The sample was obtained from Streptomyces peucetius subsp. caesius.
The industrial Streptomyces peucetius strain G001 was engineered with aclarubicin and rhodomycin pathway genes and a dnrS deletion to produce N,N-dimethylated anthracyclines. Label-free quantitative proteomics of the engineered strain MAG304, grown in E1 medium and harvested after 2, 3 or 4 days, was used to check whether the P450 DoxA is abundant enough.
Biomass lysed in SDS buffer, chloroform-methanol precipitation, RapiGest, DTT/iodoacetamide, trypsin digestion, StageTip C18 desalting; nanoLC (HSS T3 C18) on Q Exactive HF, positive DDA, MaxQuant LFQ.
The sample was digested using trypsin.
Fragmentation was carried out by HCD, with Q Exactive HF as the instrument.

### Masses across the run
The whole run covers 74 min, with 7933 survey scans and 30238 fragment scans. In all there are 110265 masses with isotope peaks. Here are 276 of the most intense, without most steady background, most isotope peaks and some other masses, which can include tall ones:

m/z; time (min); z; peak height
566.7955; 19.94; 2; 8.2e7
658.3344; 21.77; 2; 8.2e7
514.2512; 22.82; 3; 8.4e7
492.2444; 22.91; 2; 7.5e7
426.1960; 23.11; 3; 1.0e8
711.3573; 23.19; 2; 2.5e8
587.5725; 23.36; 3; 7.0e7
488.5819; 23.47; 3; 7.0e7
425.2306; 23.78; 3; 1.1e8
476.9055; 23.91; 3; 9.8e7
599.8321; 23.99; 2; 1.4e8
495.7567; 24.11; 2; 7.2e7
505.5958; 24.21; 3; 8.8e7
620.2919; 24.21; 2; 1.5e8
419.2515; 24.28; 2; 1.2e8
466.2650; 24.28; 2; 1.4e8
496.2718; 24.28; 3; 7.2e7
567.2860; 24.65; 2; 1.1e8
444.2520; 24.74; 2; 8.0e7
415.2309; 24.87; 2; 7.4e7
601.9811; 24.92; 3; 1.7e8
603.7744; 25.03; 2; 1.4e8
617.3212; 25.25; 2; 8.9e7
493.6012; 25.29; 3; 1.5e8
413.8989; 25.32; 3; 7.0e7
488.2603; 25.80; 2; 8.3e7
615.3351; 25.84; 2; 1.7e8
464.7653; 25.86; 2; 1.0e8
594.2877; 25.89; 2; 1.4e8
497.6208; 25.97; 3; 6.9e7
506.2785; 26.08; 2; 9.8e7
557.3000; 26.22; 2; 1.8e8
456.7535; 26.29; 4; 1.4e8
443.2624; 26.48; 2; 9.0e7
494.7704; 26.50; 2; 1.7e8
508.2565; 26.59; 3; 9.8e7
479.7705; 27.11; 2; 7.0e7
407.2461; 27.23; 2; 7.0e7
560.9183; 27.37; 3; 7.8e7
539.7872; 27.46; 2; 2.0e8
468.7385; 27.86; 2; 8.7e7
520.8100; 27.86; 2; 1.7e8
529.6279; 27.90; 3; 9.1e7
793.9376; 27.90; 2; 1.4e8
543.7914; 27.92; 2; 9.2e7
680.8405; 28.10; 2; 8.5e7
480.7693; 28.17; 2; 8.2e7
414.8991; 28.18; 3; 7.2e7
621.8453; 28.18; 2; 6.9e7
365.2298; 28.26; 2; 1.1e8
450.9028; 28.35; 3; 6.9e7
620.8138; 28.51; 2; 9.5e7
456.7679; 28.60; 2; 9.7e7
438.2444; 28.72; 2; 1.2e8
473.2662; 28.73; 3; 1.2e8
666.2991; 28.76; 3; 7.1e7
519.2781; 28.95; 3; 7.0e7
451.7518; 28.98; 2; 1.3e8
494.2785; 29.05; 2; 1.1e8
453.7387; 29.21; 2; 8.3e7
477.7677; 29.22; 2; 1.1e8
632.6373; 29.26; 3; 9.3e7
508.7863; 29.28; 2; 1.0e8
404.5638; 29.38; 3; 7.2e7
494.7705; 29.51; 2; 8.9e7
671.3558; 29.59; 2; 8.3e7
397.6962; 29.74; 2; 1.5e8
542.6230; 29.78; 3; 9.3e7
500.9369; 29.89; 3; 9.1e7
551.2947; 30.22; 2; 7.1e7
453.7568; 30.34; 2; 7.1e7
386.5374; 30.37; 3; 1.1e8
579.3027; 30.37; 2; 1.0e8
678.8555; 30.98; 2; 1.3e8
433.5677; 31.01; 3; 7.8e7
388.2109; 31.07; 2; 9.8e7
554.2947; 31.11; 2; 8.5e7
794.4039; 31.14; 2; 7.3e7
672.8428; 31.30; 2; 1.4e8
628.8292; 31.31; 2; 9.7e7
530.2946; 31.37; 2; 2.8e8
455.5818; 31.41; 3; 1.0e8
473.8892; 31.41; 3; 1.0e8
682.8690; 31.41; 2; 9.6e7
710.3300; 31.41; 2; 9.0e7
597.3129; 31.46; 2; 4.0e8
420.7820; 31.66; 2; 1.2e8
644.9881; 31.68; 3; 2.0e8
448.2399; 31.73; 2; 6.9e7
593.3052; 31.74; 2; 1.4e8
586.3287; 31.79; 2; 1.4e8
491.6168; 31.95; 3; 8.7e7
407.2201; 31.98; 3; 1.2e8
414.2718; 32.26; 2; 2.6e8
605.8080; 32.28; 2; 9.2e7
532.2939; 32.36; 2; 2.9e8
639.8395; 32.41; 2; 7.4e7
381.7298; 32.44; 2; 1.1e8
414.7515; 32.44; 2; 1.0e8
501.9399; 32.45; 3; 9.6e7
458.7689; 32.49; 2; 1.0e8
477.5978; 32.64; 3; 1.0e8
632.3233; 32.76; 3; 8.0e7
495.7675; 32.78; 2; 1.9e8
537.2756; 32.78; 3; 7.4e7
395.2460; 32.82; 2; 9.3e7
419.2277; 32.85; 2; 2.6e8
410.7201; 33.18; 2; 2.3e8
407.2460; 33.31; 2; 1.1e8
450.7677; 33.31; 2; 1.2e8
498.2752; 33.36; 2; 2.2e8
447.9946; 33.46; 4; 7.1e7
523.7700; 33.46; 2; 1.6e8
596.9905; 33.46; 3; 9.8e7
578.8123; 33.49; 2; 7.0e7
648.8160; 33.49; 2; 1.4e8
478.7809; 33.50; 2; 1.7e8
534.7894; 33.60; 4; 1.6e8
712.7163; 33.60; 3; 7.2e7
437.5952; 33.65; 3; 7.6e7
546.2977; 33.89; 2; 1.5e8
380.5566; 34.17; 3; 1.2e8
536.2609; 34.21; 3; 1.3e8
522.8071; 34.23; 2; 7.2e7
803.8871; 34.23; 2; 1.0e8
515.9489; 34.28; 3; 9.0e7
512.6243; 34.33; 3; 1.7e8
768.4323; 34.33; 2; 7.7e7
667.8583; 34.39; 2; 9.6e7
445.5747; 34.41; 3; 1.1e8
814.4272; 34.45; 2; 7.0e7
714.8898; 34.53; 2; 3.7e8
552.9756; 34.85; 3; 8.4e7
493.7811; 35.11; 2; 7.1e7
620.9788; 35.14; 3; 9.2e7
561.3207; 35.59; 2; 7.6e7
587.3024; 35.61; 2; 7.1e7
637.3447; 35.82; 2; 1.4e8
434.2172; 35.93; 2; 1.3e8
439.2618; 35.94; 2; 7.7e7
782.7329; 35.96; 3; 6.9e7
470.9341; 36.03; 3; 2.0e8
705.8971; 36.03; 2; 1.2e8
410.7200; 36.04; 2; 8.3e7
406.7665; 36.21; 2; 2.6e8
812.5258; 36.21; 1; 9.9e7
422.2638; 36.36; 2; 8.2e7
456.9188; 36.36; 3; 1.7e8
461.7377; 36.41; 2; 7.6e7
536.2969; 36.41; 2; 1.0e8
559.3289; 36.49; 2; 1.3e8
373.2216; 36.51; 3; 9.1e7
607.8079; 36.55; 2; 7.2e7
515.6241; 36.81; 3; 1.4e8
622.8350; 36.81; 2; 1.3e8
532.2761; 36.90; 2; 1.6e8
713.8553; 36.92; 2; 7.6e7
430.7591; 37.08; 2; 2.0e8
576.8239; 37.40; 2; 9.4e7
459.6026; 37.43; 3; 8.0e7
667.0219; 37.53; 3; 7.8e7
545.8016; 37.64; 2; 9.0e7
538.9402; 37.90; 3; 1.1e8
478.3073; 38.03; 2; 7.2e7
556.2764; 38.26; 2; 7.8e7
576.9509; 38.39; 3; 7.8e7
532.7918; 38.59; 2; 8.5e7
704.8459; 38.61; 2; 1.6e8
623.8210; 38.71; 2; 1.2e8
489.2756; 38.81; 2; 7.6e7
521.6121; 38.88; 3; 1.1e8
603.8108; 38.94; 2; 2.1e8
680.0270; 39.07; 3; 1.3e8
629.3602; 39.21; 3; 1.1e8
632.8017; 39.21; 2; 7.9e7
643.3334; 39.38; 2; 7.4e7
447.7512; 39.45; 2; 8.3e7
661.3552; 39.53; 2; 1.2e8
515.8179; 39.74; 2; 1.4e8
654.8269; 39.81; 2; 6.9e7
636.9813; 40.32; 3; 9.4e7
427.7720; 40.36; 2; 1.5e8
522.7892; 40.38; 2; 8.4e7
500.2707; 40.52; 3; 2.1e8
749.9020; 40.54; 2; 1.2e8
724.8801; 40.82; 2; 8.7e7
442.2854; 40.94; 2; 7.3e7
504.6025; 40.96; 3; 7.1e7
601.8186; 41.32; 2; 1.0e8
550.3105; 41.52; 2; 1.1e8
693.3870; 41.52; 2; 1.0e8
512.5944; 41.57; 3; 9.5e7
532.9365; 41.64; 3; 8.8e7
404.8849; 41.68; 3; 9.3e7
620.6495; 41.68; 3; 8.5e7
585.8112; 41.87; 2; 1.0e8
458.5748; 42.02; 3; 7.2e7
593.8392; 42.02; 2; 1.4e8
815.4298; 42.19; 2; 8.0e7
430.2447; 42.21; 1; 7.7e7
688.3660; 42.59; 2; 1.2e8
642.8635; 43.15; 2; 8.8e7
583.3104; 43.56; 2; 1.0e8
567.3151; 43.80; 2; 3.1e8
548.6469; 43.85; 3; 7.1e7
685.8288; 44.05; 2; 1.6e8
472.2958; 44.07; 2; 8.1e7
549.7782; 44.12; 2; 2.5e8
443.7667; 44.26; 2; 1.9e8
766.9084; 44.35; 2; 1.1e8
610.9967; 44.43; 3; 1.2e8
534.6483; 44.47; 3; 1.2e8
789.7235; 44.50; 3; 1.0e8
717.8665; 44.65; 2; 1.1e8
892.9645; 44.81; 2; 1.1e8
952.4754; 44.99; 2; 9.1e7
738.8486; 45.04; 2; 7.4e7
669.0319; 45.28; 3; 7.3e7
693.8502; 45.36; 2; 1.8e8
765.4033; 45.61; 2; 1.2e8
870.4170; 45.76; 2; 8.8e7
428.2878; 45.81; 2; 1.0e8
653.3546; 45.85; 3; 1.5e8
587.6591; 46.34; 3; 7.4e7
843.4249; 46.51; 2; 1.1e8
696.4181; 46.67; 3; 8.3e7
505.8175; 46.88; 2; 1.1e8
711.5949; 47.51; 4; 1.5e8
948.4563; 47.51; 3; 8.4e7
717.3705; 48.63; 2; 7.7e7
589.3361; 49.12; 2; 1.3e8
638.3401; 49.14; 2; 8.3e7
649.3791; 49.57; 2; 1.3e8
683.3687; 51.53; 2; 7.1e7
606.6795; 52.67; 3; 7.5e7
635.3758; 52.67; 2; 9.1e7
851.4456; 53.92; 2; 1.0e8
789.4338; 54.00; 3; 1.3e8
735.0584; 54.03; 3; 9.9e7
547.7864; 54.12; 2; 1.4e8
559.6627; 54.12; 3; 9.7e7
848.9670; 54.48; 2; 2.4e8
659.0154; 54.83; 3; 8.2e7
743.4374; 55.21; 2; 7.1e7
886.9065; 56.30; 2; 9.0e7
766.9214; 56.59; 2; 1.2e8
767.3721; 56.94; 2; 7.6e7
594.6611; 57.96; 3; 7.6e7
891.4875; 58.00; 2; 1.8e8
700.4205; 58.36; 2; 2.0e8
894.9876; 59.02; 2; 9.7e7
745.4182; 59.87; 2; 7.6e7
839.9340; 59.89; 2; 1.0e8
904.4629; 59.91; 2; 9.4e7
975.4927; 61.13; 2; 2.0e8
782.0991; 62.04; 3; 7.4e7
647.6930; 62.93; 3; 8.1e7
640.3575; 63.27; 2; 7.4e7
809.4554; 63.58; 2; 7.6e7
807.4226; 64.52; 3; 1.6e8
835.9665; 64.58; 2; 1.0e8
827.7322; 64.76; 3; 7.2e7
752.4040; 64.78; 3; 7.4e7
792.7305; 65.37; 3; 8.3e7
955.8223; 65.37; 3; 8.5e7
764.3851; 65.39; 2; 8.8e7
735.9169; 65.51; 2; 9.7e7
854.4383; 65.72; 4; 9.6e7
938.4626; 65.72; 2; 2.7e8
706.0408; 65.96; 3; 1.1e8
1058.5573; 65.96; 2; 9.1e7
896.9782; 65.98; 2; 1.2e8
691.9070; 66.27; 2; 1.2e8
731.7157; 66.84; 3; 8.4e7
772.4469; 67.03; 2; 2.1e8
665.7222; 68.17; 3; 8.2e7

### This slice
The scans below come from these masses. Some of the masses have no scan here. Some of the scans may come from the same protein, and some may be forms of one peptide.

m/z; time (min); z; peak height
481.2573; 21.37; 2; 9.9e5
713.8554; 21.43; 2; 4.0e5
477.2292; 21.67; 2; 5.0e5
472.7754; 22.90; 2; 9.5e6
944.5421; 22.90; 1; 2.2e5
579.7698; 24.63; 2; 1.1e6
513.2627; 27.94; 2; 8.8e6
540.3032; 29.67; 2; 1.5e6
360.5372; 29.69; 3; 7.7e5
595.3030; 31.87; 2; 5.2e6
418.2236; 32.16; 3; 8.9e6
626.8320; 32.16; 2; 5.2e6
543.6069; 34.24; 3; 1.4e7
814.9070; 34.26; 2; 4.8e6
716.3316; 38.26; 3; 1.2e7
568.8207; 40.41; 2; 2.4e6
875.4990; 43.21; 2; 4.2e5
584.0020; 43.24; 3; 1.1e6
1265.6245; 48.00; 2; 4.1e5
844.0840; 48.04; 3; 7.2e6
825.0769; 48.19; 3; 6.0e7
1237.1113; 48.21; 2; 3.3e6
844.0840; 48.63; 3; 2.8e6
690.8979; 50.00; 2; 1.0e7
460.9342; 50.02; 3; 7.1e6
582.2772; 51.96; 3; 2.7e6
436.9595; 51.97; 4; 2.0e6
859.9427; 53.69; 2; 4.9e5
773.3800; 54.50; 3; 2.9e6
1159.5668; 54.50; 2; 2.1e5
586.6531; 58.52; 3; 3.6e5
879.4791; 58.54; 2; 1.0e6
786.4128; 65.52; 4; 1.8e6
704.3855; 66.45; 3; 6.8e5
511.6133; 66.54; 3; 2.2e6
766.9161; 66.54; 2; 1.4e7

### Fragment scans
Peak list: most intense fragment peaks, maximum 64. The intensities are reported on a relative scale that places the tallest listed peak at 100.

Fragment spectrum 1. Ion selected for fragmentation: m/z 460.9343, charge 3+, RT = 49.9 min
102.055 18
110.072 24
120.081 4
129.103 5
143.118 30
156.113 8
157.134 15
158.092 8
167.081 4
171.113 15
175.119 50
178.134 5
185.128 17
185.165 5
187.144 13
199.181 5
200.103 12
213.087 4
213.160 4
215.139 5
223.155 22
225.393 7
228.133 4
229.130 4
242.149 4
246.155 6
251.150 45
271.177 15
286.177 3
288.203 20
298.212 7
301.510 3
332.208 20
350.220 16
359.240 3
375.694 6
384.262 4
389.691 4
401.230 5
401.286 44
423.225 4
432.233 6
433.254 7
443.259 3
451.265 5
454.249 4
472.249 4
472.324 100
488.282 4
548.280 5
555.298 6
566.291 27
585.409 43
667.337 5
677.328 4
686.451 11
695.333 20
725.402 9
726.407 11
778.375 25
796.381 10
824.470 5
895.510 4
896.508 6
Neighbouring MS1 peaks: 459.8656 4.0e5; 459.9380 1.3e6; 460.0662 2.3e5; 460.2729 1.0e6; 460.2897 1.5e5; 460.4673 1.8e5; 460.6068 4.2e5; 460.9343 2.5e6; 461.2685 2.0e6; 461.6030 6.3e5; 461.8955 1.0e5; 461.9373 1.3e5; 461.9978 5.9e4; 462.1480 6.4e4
What it could be:
1) HLVTDETLALLR (prob. 0.99)
Protein: Glucose-6-phosphate isomerase (pgi, A0ABY6IHD2)
Explained peaks: E immonium 102.06; H immonium 110.07; int(LA-CO) 157.13; y1-NH3 158.09; y1 175.12; int(LA) 185.13; int(LV-CO) 185.17; int(TL-CO) 187.14; int(LV) 213.16; int(TL) 215.14; a2 223.16; b2 251.15; y2-NH3 271.18; int(TLA) 286.18; y2 288.20; int(LAL) 298.21; b3-H2O 332.21; b3 350.22; y3-NH3 384.26; b7-H2O^2+ 389.69; y3 401.29; b4-H2O 433.25; b4 451.27; y4 472.32; b5-H2O 548.28; b5 566.29; y5 585.41; a6 667.34; b6-H2O 677.33; y6 686.45; b6 695.33; b7-H2O 778.38; b7 796.38

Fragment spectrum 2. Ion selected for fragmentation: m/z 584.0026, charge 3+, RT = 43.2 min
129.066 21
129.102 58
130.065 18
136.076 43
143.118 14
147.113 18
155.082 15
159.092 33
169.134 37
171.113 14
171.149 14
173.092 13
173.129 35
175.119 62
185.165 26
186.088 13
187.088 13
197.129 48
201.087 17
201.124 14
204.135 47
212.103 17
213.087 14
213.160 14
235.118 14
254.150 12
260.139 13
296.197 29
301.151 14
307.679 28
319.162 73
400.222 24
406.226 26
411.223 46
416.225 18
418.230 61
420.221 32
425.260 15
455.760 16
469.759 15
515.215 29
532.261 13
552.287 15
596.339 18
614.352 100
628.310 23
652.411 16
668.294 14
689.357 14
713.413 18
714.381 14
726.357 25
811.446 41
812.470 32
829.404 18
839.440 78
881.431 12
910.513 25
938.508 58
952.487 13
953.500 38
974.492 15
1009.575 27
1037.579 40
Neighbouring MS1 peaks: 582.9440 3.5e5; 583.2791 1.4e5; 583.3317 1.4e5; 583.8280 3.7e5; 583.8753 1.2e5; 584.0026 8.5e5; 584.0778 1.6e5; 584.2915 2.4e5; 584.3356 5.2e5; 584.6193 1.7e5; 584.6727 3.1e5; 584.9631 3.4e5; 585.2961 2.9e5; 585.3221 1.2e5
What it could be:
1) AGETRPNLVVVPVVN[+0.9840]GK (prob. 0.99)
Protein: Tat pathway signal protein (OGH68_16075, A0ABY6I771)
Explained peaks: b2 129.07; y1-H2O 129.10; y1 147.11; y2 204.14; int(VVP) 296.20; y3-H2O 301.15; y6^2+ 307.68; y3 319.16; y4-H2O 400.22; int(PVVN[+0.9840]) 411.22; y4 418.23; b8^2+ 420.22; b9^2+ 469.76; y6 614.35; b7 726.36; a8 811.45; b8 839.44; a9 910.51; b9 938.51; a10 1009.58; b10 1037.58

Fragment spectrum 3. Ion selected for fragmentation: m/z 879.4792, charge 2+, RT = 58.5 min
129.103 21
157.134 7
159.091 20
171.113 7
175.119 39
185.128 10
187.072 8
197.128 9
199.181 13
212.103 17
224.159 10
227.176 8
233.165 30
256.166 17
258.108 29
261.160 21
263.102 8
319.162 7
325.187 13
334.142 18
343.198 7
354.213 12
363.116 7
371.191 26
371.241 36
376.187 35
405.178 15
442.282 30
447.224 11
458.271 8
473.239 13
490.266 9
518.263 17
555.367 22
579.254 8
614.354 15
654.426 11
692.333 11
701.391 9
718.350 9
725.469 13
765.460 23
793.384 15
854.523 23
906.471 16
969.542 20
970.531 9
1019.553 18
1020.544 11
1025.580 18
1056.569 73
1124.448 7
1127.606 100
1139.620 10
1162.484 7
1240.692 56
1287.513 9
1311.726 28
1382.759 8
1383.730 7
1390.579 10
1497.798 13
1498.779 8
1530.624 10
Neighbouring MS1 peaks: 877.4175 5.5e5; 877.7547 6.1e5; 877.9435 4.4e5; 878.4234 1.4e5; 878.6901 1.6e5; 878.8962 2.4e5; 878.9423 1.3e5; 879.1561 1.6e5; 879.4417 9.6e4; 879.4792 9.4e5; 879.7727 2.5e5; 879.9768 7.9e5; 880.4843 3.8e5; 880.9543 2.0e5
What it could be:
1) LFDAALASDEAVLAPVR (prob. 0.99)
Explained peaks: int(AL-CO) 157.13; int(AV) 171.11; y1 175.12; int(AL) 185.13; int(DA) 187.07; int(PV) 197.13; a2 233.17; int(AAL) 256.17; int(DAA) 258.11; b2 261.16; int(FD) 263.10; int(FDA) 334.14; int(ALAS) 343.20; y3-NH3 354.21; int(DAAL) 371.19; y3 371.24; b3 376.19; int(FDAA) 405.18; y4 442.28; b4 447.22; a5 490.27; b5 518.26; y5 555.37; y6 654.43; y7 725.47; y9 969.54; y10 1056.57; y11 1127.61; y12 1240.69; y13 1311.73; y14 1382.76; y15 1497.80

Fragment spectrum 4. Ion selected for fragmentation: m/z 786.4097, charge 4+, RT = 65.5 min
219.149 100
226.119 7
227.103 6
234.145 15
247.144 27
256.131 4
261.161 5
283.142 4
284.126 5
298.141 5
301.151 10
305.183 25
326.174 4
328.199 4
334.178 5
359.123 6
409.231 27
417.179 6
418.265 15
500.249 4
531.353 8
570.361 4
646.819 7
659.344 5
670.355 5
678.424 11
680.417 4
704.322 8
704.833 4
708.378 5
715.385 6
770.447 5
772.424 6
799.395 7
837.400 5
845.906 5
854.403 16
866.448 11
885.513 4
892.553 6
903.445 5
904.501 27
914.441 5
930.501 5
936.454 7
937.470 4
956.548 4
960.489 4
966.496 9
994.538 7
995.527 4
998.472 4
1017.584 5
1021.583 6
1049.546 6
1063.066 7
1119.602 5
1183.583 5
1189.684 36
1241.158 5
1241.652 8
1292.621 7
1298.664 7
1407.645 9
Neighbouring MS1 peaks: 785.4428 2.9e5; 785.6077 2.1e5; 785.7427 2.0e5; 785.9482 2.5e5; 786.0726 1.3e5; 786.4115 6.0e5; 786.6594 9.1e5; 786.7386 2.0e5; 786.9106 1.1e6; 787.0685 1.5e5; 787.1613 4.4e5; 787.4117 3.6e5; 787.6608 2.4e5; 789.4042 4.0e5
What it could be:
1) FVSNVDGADLHEAVRDLDPAETLFIIASK (prob. 0.99)
Protein: Glucose-6-phosphate isomerase (pgi, A0ABY6IHD2)
Explained peaks: a2 219.15; y2 234.15; b2 247.14; int(LF) 261.16; int(VSN-H2O) 283.14; int(DPA) 284.13; int(PAE) 298.14; int(VSN) 301.15; y3 305.18; int(LDP) 326.17; b3 334.18; int(DGAD) 359.12; y4 418.27; int(RDLD) 500.25; y5 531.35; int(PAETLF) 659.34; y6 678.42; b16-H2O^2+ 854.40; y8 892.55; y18^2+ 994.54; y9 1021.58; y19^2+ 1063.07; y20^2+ 1119.60; y11 1189.68; y23^2+ 1241.16; y23^2+ iso1 1241.65; y24^2+ 1298.66

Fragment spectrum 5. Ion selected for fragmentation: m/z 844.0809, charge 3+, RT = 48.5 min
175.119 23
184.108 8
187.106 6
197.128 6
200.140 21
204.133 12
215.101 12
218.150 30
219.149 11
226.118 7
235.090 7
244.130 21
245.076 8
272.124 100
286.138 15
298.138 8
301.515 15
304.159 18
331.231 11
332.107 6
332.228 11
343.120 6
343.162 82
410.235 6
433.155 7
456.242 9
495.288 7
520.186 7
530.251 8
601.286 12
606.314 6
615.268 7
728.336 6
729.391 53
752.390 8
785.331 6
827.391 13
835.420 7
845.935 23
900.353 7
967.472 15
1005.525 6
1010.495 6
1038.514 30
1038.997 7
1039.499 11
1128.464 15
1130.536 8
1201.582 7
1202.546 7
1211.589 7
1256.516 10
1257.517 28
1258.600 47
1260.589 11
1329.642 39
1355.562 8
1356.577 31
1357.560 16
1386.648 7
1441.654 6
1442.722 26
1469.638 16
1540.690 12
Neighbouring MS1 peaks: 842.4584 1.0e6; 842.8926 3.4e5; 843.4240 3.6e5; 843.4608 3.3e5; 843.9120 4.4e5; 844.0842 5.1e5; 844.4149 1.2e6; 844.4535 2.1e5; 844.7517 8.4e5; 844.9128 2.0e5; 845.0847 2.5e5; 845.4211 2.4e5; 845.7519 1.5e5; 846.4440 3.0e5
What it could be:
1) [+57.0215]-VDALTTDDSILAGYASQEQYKGK (prob. 0.70)
Explained peaks: y2-NH3 187.11; y2 204.13; a2 244.13; b2 272.12; int(TDD) 332.11; y3 332.23; b3 343.16; int(TTDD) 433.16; b4 456.24; y4 495.29; y10^2+ 601.29; y5-NH3 606.31; y6 752.39; y8 967.47; y9 1038.51; b11 1201.58; y11 1258.60; b13 1329.64; y13 1442.72

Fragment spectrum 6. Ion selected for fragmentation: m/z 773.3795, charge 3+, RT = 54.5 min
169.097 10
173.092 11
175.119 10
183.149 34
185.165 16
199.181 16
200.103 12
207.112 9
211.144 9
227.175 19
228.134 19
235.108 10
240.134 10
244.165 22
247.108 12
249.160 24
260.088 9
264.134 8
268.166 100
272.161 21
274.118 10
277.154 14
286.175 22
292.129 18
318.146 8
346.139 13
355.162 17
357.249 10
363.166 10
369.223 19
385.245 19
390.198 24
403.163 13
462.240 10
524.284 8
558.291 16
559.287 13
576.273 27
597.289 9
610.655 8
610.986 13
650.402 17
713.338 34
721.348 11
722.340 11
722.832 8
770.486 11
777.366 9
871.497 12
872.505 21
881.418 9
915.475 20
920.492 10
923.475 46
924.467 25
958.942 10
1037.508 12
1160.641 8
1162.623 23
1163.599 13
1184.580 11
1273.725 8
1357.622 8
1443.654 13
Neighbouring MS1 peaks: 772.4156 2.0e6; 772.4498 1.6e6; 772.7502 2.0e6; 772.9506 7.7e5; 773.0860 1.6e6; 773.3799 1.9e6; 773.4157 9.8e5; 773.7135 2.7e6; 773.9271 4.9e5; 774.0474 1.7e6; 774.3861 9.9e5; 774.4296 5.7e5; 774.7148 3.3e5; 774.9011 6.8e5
What it could be:
1) ATLVQYAGASGDFNPIHWNEK (prob. 0.99)
Explained peaks: b2 173.09; int(AGA) 200.10; int(SGD) 260.09; b3-H2O 268.17; b3 286.18; int(YAG) 292.13; a4 357.25; int(QYA) 363.17; b4 385.25; y3 390.20; y7^2+ 462.24; y4 576.27; y5 713.34; y12^2+ 722.34; y14-H2O^2+ 777.37; y7 923.48; y17-NH3^2+ 958.94; y8 1037.51; y9 1184.58; y12 1443.65

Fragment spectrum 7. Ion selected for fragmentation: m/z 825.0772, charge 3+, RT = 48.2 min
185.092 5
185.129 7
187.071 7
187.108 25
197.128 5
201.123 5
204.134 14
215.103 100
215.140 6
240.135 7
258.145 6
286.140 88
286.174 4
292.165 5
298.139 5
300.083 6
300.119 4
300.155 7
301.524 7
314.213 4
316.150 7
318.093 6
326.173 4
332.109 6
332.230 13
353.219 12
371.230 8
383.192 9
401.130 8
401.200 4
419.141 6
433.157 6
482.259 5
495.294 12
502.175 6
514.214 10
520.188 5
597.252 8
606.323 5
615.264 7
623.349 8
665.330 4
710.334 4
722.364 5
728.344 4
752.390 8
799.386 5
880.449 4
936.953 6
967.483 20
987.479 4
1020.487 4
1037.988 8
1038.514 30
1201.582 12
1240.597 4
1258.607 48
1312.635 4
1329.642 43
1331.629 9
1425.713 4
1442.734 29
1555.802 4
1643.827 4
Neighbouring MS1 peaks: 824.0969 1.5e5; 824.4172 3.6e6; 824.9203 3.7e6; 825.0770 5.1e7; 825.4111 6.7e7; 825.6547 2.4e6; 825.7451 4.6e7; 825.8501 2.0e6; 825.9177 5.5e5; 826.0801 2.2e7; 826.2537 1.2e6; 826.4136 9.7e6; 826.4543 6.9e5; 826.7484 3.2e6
What it could be:
1) VDALTTDDSILAGYASQEQYKGK (prob. 0.99)
Explained peaks: int(AL) 185.13; int(DA) 187.07; a2 187.11; int(LT-H2O) 197.13; int(SI) 201.12; y2 204.13; b2 215.10; int(LT) 215.14; a3 258.15; b3 286.14; int(ALT) 286.17; int(YK) 292.17; int(DSI-H2O) 298.14; int(DDS-H2O) 300.08; int(DAL) 300.16; int(DSI) 316.15; int(DDS) 318.09; int(TDD) 332.11; y3 332.23; int(TDDS) 419.14; int(TTDD) 433.16; b5-H2O 482.26; y4 495.29; y5-NH3 606.32; y5 623.35; y12^2+ 665.33; y6 752.39; y7 880.45; y17^2+ 936.95; y8 967.48; y18^2+ 987.48; y19^2+ 1037.99; y9 1038.51; y10 1201.58; y11-H2O 1240.60; y11 1258.61; y12-NH3 1312.64; y12 1329.64; y13-NH3 1425.71; y13 1442.73; y14 1555.80

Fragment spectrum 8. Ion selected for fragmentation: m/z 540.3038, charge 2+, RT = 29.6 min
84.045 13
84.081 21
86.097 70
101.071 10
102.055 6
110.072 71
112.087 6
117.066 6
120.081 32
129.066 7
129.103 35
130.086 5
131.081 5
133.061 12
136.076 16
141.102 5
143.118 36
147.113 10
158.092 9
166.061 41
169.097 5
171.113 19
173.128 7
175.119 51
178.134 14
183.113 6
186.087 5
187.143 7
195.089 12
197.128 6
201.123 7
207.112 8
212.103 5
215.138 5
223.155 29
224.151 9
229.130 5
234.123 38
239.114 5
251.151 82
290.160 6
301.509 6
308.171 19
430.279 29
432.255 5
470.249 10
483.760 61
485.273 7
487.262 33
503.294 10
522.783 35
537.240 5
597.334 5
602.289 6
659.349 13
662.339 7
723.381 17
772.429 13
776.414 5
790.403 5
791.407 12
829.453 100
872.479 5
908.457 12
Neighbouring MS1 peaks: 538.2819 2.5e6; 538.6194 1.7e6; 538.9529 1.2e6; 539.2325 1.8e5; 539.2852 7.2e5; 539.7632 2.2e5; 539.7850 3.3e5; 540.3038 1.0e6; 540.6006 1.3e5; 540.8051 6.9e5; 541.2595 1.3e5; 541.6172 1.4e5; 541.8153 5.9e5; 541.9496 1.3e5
What it could be:
1) LHGLNDIAAR (prob. 0.99)
Explained peaks: L/I immonium 86.10; H immonium 110.07; R-NH3 immonium 112.09; int(GL-CO) 143.12; y1-NH3 158.09; int(GL) 171.11; y1 175.12; int(HG) 195.09; a2 223.16; y2-NH3 229.13; b2 251.15; b3-H2O 290.16; b3 308.17; y4 430.28; y9^2+ 483.76; y6 659.35; y7 772.43; y8 829.45

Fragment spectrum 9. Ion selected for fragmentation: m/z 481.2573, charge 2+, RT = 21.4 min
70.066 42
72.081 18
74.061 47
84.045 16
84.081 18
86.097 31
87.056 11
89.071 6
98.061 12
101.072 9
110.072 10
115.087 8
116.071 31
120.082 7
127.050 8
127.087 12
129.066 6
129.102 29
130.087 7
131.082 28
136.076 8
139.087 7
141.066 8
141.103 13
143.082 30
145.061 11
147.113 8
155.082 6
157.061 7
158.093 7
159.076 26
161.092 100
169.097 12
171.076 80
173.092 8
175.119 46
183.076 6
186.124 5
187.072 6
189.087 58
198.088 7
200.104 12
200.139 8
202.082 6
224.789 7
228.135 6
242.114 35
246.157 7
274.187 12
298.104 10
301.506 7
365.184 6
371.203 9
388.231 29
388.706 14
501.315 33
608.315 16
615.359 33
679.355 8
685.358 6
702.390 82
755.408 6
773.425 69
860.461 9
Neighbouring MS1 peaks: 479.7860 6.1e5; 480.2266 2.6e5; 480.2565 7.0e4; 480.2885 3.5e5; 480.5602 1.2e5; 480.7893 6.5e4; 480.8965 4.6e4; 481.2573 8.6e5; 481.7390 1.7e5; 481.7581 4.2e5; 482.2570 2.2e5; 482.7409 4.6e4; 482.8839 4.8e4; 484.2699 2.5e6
What it could be:
1) TSASNLNVR (prob. 0.99)
Protein: Tat pathway signal protein (OGH68_16075, A0ABY6I771)
Explained peaks: V immonium 72.08; a1 74.06; L/I immonium 86.10; N immonium 87.06; int(SA-CO) 131.08; int(SA-H2O) 141.07; y1-NH3 158.09; int(SA) 159.08; a2 161.09; b2-H2O 171.08; y1 175.12; b2 189.09; int(NL-CO) 200.14; int(SN) 202.08; int(NL) 228.14; b3-H2O 242.11; y2 274.19; y3-NH3 371.20; y3 388.23; y4 501.32; y5 615.36; y6-NH3 685.36; y6 702.39; y7 773.43; y8 860.46

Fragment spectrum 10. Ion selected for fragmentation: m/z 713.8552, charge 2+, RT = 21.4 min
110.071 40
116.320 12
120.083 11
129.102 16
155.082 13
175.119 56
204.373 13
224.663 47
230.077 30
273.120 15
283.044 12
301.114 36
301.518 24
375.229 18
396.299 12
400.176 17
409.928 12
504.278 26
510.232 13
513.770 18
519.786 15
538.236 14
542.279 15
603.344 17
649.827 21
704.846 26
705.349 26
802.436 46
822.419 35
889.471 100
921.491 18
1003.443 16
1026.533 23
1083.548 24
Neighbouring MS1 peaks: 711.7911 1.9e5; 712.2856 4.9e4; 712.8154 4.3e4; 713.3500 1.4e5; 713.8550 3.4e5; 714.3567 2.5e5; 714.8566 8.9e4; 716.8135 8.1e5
What it could be:
1) GASGAGHSAQVESLR (prob. 0.99)
Explained peaks: H immonium 110.07; y1 175.12; b4 273.12; y3 375.23; y4 504.28; y9^2+ 513.77; b7 538.24; y10^2+ 542.28; y5 603.34; y13^2+ 649.83; precursor-H2O^2+ 704.85; precursor-NH3^2+ 705.35; y7 802.44; y8 889.47; y9 1026.53; y10 1083.55

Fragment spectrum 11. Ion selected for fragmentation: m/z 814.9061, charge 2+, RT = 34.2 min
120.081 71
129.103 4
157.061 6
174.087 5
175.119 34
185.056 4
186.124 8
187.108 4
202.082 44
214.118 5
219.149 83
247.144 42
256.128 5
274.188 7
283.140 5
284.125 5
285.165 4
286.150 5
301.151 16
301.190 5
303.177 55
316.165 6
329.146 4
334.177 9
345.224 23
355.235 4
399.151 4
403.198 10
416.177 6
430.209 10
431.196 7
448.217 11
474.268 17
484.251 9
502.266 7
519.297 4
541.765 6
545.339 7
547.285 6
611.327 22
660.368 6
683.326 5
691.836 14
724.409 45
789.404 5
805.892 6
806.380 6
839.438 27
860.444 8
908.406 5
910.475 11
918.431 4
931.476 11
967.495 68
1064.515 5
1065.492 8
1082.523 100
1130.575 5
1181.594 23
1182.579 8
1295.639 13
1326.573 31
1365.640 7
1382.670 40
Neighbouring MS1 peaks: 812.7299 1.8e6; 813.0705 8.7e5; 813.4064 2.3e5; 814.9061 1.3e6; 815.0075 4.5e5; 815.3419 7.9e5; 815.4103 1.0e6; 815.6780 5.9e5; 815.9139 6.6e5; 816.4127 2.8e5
Against scan 4, this peptide measures about 1513.81 Da lighter. The peaks in common include that scan's b2 and b3. Moved by the same mass, divided by the ion's charge: scan 4's y23^2+ to 484.25 (y9^2+ here), y24^2+ to 541.77 (y10^2+ here).
What it could be:
1) FVSNVDGADLHEAVR (prob. 0.99)
Protein: Glucose-6-phosphate isomerase (pgi, A0ABY6IHD2)
Explained peaks: F immonium 120.08; int(SN-CO) 174.09; y1 175.12; int(NV-CO) 186.12; int(VS) 187.11; int(SN) 202.08; int(NV) 214.12; a2 219.15; b2 247.14; y2 274.19; int(VSN-H2O) 283.14; int(VSN) 301.15; b3-H2O 316.17; int(NVD) 329.15; b3 334.18; y3 345.22; int(SNVD) 416.18; b4-H2O 430.21; b4-NH3 431.20; b4 448.22; y4 474.27; y9^2+ 484.25; a5 519.30; y10^2+ 541.77; b5 547.29; y5 611.33; y13-NH3^2+ 683.33; y13^2+ 691.84; y6 724.41; y7 839.44; y8 910.48; y9 967.50; y10-H2O 1064.52; y10-NH3 1065.49; y10 1082.52; y11 1181.59; y12 1295.64; y13-NH3 1365.64; y13 1382.67

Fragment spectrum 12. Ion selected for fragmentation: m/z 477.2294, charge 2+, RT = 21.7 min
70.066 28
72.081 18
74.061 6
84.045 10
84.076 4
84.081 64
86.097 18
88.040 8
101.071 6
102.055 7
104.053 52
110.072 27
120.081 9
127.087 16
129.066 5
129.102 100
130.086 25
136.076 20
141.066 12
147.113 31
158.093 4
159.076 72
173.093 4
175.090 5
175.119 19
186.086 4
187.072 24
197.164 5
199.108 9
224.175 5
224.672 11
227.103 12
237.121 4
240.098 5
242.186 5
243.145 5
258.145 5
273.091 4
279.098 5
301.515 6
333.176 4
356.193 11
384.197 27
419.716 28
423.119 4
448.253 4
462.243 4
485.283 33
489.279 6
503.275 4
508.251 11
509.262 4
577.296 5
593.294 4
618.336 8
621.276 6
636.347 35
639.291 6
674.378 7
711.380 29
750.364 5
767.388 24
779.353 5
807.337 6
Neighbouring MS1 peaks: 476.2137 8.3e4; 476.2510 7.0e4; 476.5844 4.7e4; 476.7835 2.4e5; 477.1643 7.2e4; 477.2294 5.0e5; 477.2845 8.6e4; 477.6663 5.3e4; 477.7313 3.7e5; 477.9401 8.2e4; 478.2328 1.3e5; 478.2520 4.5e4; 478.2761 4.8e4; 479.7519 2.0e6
What it could be:
1) DAMFRGEK (prob. 0.99)
Protein: Glucose-6-phosphate isomerase (pgi, A0ABY6IHD2)
Explained peaks: E-H2O immonium 84.05; K-NH3 immonium 84.08; a1 88.04; E immonium 102.06; M immonium 104.05; F immonium 120.08; y1-H2O 129.10; y1-NH3 130.09; y1 147.11; a2 159.08; b2 187.07; y2-H2O 258.15; y3 333.18; y6^2+ 384.20; y7^2+ 419.72; y4 489.28; y5-H2O 618.34; b5 621.28; y5 636.35; y6-NH3 750.36; y6 767.39

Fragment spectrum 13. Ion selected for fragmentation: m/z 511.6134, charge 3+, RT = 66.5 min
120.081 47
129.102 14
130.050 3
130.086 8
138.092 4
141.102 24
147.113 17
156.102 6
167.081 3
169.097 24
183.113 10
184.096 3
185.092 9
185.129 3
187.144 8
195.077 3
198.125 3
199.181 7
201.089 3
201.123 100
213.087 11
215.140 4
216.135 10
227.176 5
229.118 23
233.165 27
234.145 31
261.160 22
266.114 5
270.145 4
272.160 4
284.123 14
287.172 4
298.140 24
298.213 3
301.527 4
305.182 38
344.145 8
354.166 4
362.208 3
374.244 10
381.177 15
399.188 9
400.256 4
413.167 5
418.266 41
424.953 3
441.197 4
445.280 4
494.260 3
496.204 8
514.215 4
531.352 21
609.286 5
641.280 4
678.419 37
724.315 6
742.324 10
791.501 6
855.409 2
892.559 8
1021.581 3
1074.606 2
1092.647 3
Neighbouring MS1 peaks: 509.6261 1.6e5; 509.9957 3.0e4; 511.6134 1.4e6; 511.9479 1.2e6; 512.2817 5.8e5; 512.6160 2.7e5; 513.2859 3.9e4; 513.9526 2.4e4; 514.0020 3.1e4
Relative to scan 4, this peptide measures about 1609.79 Da lighter. Recurring here: scan 4's y2, y3, y4, y5, y6 and y8.
What it could be:
1) DLDPAETLFIIASK (prob. 0.99)
Protein: Glucose-6-phosphate isomerase (pgi, A0ABY6IHD2)
Explained peaks: F immonium 120.08; y1-H2O 129.10; y1-NH3 130.09; int(PA-CO) 141.10; y1 147.11; int(PA) 169.10; int(DP-CO) 185.09; int(IA) 185.13; int(TL-CO) 187.14; int(II-CO) 199.18; int(AE) 201.09; a2 201.12; int(DP) 213.09; int(TL) 215.14; y2-H2O 216.14; int(II) 227.18; b2 229.12; int(LF-CO) 233.17; y2 234.15; int(LF) 261.16; int(IAS) 272.16; int(DPA) 284.12; y3-H2O 287.17; int(PAE) 298.14; int(IIA) 298.21; y3 305.18; b3 344.15; int(TLF) 362.21; int(LFI) 374.24; int(PAET) 399.19; y4-H2O 400.26; int(DPAE) 413.17; y4 418.27; b4 441.20; int(FIIA) 445.28; y5 531.35; b6 641.28; y6 678.42; b7-H2O 724.32; b7 742.32; y7 791.50; b8 855.41; y8 892.56

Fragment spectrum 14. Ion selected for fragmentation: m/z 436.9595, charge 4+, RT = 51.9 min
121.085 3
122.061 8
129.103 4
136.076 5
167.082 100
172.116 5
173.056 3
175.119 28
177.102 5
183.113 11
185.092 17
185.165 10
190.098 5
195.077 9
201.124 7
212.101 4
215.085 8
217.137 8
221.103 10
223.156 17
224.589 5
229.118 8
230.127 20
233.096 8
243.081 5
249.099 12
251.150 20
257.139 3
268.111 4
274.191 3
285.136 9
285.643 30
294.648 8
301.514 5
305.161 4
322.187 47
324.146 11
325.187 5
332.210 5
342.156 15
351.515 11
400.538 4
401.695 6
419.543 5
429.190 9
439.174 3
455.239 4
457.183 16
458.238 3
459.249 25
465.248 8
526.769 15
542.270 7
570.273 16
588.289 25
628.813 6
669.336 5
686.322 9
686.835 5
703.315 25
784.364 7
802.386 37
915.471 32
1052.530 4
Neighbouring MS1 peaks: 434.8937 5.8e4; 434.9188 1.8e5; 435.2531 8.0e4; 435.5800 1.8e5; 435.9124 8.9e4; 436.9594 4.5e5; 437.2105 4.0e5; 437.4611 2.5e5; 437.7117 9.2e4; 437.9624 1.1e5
What it could be:
1) EMLDGFHLVDEHFR (prob. 0.99)
Protein: Glucose-6-phosphate isomerase (pgi, A0ABY6IHD2)
Explained peaks: int(DG) 173.06; y1 175.12; int(LD-CO) 201.12; int(HL-CO) 223.16; int(LD) 229.12; y3^2+ 230.13; a2 233.10; b2-H2O 243.08; int(HL) 251.15; int(FH-CO) 257.14; int(FH) 285.14; y4-H2O^2+ 285.64; y4^2+ 294.65; y2-NH3 305.16; y2 322.19; int(GFH) 342.16; y8^3+ 351.52; y9^3+ 400.54; y6^2+ 401.70; y10^3+ 419.54; int(GFHL) 455.24; int(DGFH) 457.18; y7^2+ 458.24; y3 459.25; int(HLVD) 465.25; y8^2+ 526.77; y4-H2O 570.27; y4 588.29; y10^2+ 628.81; y11^2+ 686.32; y5 703.32; y6 802.39; y7 915.47; y8 1052.53

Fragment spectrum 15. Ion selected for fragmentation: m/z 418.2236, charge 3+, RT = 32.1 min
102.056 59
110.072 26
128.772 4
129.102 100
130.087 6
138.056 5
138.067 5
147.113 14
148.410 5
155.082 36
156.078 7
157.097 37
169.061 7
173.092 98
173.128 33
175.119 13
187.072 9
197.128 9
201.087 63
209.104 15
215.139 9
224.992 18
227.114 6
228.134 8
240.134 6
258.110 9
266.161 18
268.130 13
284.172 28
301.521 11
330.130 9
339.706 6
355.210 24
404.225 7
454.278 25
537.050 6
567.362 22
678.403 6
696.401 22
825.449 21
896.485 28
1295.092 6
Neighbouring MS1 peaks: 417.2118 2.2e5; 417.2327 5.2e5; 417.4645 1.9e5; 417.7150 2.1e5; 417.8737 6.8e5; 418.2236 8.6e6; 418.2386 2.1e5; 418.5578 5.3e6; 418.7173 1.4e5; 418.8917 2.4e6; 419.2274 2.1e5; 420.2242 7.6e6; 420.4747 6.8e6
What it could be:
1) AEGVAEELVAHK (prob. 0.99)
Protein: Glucose-6-phosphate isomerase (pgi, A0ABY6IHD2)
Explained peaks: E immonium 102.06; H immonium 110.07; y1-H2O 129.10; y1-NH3 130.09; y1 147.11; int(GV) 157.10; int(EG-H2O) 169.06; a2 173.09; int(EG) 187.07; b2 201.09; int(AH) 209.10; int(GVA) 228.13; b3 258.11; y2-H2O 266.16; y2 284.17; int(AEE) 330.13; y3 355.21; y7-H2O^2+ 404.23; y4 454.28; y5 567.36; y6 696.40; y7 825.45; y8 896.49

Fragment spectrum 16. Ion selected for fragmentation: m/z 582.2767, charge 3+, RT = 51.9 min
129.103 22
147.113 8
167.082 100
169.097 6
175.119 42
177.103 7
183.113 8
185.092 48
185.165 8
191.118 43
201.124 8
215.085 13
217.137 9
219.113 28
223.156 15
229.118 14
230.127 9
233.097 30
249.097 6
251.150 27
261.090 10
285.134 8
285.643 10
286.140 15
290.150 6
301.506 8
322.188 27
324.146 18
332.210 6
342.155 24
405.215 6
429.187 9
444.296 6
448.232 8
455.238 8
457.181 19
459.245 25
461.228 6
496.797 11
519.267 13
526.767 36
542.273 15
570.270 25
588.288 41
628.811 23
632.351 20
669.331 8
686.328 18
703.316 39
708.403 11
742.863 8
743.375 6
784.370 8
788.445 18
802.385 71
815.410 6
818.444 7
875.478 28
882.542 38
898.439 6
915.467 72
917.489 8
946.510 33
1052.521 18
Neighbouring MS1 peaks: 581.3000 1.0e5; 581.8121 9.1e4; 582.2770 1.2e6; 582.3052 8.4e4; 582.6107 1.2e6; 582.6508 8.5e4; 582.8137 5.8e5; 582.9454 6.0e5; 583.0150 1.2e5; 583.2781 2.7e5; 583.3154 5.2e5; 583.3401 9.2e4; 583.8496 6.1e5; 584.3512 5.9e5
The same neutral mass as scan 14, in a different charge state and at about the same time. Shared peaks include scan 14's y4, y5, y6, y7, y8, y8^2+, y10^2+ and y11^2+.
What it could be:
1) EMLDGFHLVDEHFR (prob. 0.99)
Protein: Glucose-6-phosphate isomerase (pgi, A0ABY6IHD2)
Explained peaks: y1 175.12; int(LD-CO) 201.12; int(HL-CO) 223.16; int(LD) 229.12; y3^2+ 230.13; a2 233.10; int(HL) 251.15; b2 261.09; int(FH) 285.13; y4-H2O^2+ 285.64; int(LDG) 286.14; y2 322.19; int(GFH) 342.16; int(GFHL) 455.24; int(DGFH) 457.18; y3 459.25; y8^2+ 526.77; y4 588.29; y10^2+ 628.81; y11^2+ 686.33; y5 703.32; y12^2+ 742.86; y6-H2O 784.37; y6 802.39; y7-NH3 898.44; y7 915.47; y8 1052.52

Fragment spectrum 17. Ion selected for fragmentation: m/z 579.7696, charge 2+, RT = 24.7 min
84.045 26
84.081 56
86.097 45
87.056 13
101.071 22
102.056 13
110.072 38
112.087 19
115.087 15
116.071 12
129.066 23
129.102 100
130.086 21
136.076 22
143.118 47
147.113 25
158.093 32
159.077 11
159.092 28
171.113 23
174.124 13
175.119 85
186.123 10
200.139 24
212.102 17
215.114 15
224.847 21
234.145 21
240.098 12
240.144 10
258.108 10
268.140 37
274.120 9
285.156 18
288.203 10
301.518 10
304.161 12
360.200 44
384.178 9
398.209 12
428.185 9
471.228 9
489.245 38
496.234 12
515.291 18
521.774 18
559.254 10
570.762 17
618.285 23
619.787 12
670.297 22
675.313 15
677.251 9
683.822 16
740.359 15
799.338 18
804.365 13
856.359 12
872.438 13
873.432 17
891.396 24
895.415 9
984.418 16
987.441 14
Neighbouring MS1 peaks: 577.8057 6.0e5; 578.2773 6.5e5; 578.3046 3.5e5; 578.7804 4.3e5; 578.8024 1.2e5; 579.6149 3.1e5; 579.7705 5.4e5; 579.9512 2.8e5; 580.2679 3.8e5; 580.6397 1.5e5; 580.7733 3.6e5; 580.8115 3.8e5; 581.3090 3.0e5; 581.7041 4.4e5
What it could be: unidentified

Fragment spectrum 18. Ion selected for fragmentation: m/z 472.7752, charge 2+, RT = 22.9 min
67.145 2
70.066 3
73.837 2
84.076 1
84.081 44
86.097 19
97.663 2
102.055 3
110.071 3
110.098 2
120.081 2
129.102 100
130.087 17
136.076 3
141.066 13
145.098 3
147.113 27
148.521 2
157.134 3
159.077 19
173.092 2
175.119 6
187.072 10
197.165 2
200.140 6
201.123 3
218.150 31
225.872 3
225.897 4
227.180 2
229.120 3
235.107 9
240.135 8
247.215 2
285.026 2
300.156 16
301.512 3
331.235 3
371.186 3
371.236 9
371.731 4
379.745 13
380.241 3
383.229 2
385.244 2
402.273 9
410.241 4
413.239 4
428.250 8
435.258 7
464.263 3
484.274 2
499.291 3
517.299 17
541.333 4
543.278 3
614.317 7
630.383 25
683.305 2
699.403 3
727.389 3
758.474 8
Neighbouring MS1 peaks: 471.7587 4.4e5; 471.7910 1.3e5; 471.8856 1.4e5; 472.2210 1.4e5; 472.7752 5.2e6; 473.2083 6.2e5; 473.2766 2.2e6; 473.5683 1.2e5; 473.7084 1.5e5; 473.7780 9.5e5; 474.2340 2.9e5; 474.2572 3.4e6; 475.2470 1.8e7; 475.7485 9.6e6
What it could be:
1) GEKLDAIAK (prob. 0.99)
Explained peaks: K-NH3 immonium 84.08; L/I immonium 86.10; E immonium 102.06; y1-H2O 129.10; y1-NH3 130.09; y1 147.11; a2 159.08; b2 187.07; y2-H2O 200.14; y2-NH3 201.12; y2 218.15; int(LD) 229.12; int(LDA) 300.16; y3 331.24; y7^2+ 379.75; y4-NH3 385.24; y4 402.27; b4-H2O 410.24; int(LDAI) 413.24; b4 428.25; y8-H2O^2+ 435.26; precursor-NH3^2+ 464.26; y5-H2O 499.29; y5 517.30; b5 543.28; b6 614.32; y6 630.38; y7 758.47

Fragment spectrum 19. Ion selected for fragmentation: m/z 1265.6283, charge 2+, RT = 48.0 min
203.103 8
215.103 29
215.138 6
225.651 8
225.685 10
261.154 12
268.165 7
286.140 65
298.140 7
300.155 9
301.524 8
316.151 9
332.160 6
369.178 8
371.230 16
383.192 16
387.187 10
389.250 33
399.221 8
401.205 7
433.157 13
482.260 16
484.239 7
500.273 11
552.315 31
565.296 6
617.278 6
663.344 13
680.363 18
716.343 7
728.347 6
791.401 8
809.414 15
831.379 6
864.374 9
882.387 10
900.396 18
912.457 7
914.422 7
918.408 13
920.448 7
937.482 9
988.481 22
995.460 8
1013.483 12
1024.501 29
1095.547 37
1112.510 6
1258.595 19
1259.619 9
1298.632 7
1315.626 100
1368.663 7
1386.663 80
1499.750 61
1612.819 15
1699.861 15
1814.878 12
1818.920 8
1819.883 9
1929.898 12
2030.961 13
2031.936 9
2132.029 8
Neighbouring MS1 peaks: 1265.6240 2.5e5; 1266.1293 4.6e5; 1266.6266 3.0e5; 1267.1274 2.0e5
What it could be:
1) VDALTTDDSILAGYASQEQYKGK[+57.0215] (prob. 0.30)
2) VDALTTDDSILAGYASQEQYK[+57.0215]GK (prob. 0.20)
Explained peaks, assuming the first: int(TT) 203.10; b2 215.10; int(LT) 215.14; y2 261.15; b3 286.14; int(DSI-H2O) 298.14; int(DAL) 300.16; int(DSI) 316.15; a4 371.23; y3 389.25; b4 399.22; int(DALT) 401.21; int(TTDD) 433.16; b5-H2O 482.26; b5 500.27; y4 552.32; y5-NH3 663.34; y5 680.36; b7 716.34; y6-H2O 791.40; y6 809.41; b8 831.38; b9-H2O 900.40; b9 918.41; y7-NH3 920.45; y7 937.48; b10-H2O 1013.48; y8 1024.50; y9 1095.55; y10 1258.60; y11 1315.63; y12-H2O 1368.66; y12 1386.66; y13 1499.75; y14 1612.82; y15 1699.86; y16 1814.88; y17 1929.90; y18 2030.96; y19 2132.03

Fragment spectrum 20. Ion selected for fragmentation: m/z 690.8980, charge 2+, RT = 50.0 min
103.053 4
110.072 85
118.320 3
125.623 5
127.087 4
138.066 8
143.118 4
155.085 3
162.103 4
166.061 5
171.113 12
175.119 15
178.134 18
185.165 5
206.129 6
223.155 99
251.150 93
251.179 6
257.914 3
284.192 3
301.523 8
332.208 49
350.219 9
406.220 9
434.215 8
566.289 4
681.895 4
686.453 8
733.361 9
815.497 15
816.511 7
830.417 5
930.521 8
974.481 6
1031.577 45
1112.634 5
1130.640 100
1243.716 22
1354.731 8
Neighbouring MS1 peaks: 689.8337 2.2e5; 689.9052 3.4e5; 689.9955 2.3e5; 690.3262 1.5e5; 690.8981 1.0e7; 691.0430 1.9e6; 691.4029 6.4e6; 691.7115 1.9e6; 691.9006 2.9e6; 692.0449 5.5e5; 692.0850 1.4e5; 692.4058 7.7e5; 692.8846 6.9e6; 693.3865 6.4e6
The same neutral mass as scan 1, in a different charge state and at about the same time. The peaks in common include scan 1's b2, b3, b5, y1 and y6.
What it could be:
1) HLVTDETLALLR (prob. 0.99)
Protein: Glucose-6-phosphate isomerase (pgi, A0ABY6IHD2)
Explained peaks: H immonium 110.07; y1 175.12; a2 223.16; b2 251.15; b3-H2O 332.21; b3 350.22; b5 566.29; precursor-H2O^2+ 681.90; y6 686.45; y7 815.50; y8 930.52; y9 1031.58; y10-H2O 1112.63; y10 1130.64; y11 1243.72

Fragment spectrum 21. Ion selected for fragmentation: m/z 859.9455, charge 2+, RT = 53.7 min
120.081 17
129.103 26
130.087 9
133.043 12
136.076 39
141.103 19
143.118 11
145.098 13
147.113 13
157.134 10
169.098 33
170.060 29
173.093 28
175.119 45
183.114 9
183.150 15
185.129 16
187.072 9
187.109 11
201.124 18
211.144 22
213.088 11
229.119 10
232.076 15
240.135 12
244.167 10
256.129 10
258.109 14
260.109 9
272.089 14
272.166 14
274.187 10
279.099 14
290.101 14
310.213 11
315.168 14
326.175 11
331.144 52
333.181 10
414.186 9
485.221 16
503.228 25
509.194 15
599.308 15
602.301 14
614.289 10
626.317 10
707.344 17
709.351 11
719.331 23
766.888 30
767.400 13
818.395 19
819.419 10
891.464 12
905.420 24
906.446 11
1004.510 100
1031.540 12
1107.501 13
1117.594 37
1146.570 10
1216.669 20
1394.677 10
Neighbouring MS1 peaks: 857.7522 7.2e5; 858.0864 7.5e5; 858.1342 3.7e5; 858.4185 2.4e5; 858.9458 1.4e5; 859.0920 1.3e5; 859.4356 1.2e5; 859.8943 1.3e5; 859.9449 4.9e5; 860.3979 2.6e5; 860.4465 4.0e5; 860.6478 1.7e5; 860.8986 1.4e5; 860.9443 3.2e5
What it could be:
1) TAVC[+57.0215]AVLPTVSNDMLK (prob. 0.90)
Protein: Tat pathway signal protein (OGH68_16075, A0ABY6I771)
Explained peaks: y1-H2O 129.10; y1-NH3 130.09; C(cam) immonium 133.04; a2 145.10; y1 147.11; b2 173.09; a3 244.17; int(VLP) 310.21; int(AVC[+57.0215]) 331.14; b4-H2O 414.19; b5-H2O 485.22; b5 503.23; b6 602.30; y6 707.34; y9 1004.51; y10 1117.59; y11 1216.67

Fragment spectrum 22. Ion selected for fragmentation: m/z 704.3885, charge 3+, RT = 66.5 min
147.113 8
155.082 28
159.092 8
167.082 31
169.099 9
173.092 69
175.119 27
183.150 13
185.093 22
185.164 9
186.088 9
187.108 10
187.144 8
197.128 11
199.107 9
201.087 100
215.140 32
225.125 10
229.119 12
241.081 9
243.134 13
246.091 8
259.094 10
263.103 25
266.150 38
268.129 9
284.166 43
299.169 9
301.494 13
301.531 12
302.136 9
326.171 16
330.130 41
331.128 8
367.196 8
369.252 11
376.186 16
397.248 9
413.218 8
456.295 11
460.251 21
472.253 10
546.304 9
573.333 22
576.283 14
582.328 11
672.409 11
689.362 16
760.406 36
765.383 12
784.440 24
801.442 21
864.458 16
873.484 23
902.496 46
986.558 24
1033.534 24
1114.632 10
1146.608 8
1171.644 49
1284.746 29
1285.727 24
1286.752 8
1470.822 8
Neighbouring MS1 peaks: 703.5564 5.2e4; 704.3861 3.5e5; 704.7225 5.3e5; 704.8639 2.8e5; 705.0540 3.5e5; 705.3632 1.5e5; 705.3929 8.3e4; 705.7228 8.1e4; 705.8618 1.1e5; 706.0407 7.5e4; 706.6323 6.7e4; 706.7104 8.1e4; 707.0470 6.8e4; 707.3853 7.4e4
What it could be:
1) AEELTPSVLGQLIALYEHK (prob. 0.99)
Protein: Glucose-6-phosphate isomerase (pgi, A0ABY6IHD2)
Explained peaks: y1 147.11; a2 173.09; b2 201.09; int(LGQ) 299.17; a3 302.14; b3 330.13; int(PSVL) 397.25; y3 413.22; y4 576.28; int(PSVLGQ) 582.33; y5 689.36; y6 760.41; y14^2+ 784.44; y7 873.48; y8 986.56; y9 1114.63; y10 1171.64; y11 1284.75; y13 1470.82

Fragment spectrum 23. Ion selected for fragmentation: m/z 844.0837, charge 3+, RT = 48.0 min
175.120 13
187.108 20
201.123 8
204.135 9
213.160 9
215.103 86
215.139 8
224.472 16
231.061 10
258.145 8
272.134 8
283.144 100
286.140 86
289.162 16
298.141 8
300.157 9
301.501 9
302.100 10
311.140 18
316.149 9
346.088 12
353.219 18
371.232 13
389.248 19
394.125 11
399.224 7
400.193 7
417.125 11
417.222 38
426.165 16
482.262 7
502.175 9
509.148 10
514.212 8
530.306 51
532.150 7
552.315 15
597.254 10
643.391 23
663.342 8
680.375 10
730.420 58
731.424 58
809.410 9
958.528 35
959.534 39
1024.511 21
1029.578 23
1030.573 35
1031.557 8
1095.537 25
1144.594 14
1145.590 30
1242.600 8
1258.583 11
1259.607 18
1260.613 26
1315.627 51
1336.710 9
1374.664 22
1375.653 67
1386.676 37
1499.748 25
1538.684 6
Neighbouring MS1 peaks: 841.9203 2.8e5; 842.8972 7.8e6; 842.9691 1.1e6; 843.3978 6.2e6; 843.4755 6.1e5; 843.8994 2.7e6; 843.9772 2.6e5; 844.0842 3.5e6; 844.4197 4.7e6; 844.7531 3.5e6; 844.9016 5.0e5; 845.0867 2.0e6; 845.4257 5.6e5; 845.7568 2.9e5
Relative to scan 7, this peptide measures about 57.02 Da heavier. The peaks in common include that scan's b2, b3 and y2. Shifted by that mass: that scan's y3 to 389.25, y4 to 552.32, y5 to 680.38, y6 to 809.41, y8 to 1024.51.
What it could be:
1) VDALTTDDSILAGYASQEQYK[+57.0215]GK (prob. 0.60)
2) VDALTTDDSILAGYASQEQYKGK[+57.0215] (prob. 0.10)
Explained peaks, assuming the first: a2 187.11; y2 204.14; b2 215.10; a3 258.15; b3 286.14; int(DSI-H2O) 298.14; int(DAL) 300.16; int(DSI) 316.15; a4 371.23; y3 389.25; b4 399.22; b5-H2O 482.26; y4 552.32; y5-NH3 663.34; y5 680.38; y6 809.41; y8 1024.51; y9 1095.54; b11 1144.59; y10 1258.58; y11 1315.63; y12 1386.68; y13 1499.75

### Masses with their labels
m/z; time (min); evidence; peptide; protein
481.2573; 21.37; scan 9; TSASNLNVR; Tat pathway signal protein (A0ABY6I771)
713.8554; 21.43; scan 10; GASGAGHSAQVESLR; -
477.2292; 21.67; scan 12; DAMFRGEK; pgi
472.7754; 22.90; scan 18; GEKLDAIAK; -
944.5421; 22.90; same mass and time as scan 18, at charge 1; GEKLDAIAK; -
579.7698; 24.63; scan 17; unknown; -
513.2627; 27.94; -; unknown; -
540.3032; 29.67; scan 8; LHGLNDIAAR; -
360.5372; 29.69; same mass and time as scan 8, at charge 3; LHGLNDIAAR; -
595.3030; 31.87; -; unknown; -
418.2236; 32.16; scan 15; AEGVAEELVAHK; pgi
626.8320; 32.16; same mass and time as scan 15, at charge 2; AEGVAEELVAHK; pgi
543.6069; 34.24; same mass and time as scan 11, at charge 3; FVSNVDGADLHEAVR; pgi
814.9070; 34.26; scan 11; FVSNVDGADLHEAVR; pgi
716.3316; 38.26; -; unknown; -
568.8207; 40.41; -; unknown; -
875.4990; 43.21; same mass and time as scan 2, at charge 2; AGETRPNLVVVPVVN[+0.9840]GK; Tat pathway signal protein (A0ABY6I771)
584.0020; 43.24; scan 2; AGETRPNLVVVPVVN[+0.9840]GK; Tat pathway signal protein (A0ABY6I771)
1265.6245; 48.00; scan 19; VDALTTDDSILAGYASQEQYKGK[+57.0215] (only a guess); -
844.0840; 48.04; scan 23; VDALTTDDSILAGYASQEQYK[+57.0215]GK (uncertain); -
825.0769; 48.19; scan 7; VDALTTDDSILAGYASQEQYKGK; -
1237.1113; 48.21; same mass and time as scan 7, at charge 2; VDALTTDDSILAGYASQEQYKGK; -
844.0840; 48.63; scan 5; [+57.0215]-VDALTTDDSILAGYASQEQYKGK (uncertain); -
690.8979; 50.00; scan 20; HLVTDETLALLR; pgi
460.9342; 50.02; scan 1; HLVTDETLALLR; pgi
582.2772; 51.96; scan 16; EMLDGFHLVDEHFR; pgi
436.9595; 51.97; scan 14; EMLDGFHLVDEHFR; pgi
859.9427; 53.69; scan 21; TAVC[+57.0215]AVLPTVSNDMLK; Tat pathway signal protein (A0ABY6I771)
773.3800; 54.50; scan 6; ATLVQYAGASGDFNPIHWNEK; -
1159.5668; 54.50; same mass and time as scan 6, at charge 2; ATLVQYAGASGDFNPIHWNEK; -
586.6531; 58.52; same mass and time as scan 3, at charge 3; LFDAALASDEAVLAPVR; -
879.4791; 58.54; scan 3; LFDAALASDEAVLAPVR; -
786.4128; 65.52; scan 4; FVSNVDGADLHEAVRDLDPAETLFIIASK; pgi
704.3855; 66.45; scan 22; AEELTPSVLGQLIALYEHK; pgi
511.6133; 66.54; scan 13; DLDPAETLFIIASK; pgi
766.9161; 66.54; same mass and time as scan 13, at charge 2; DLDPAETLFIIASK; pgi

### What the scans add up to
- Scans 1, 4, 11, 12, 13, 14, 15, 16, 20 and 22: 8 peptides of Glucose-6-phosphate isomerase (pgi, A0ABY6IHD2). These scans cover residues 57-68, 81-88, 182-210, 295-308, 449-460 and 473-491 of its 549 residues.
- Scans 2, 9 and 21: 3 peptides of Tat pathway signal protein (OGH68_16075, A0ABY6I771). These scans cover residues 687-702 and 950-975 of its 1247 residues.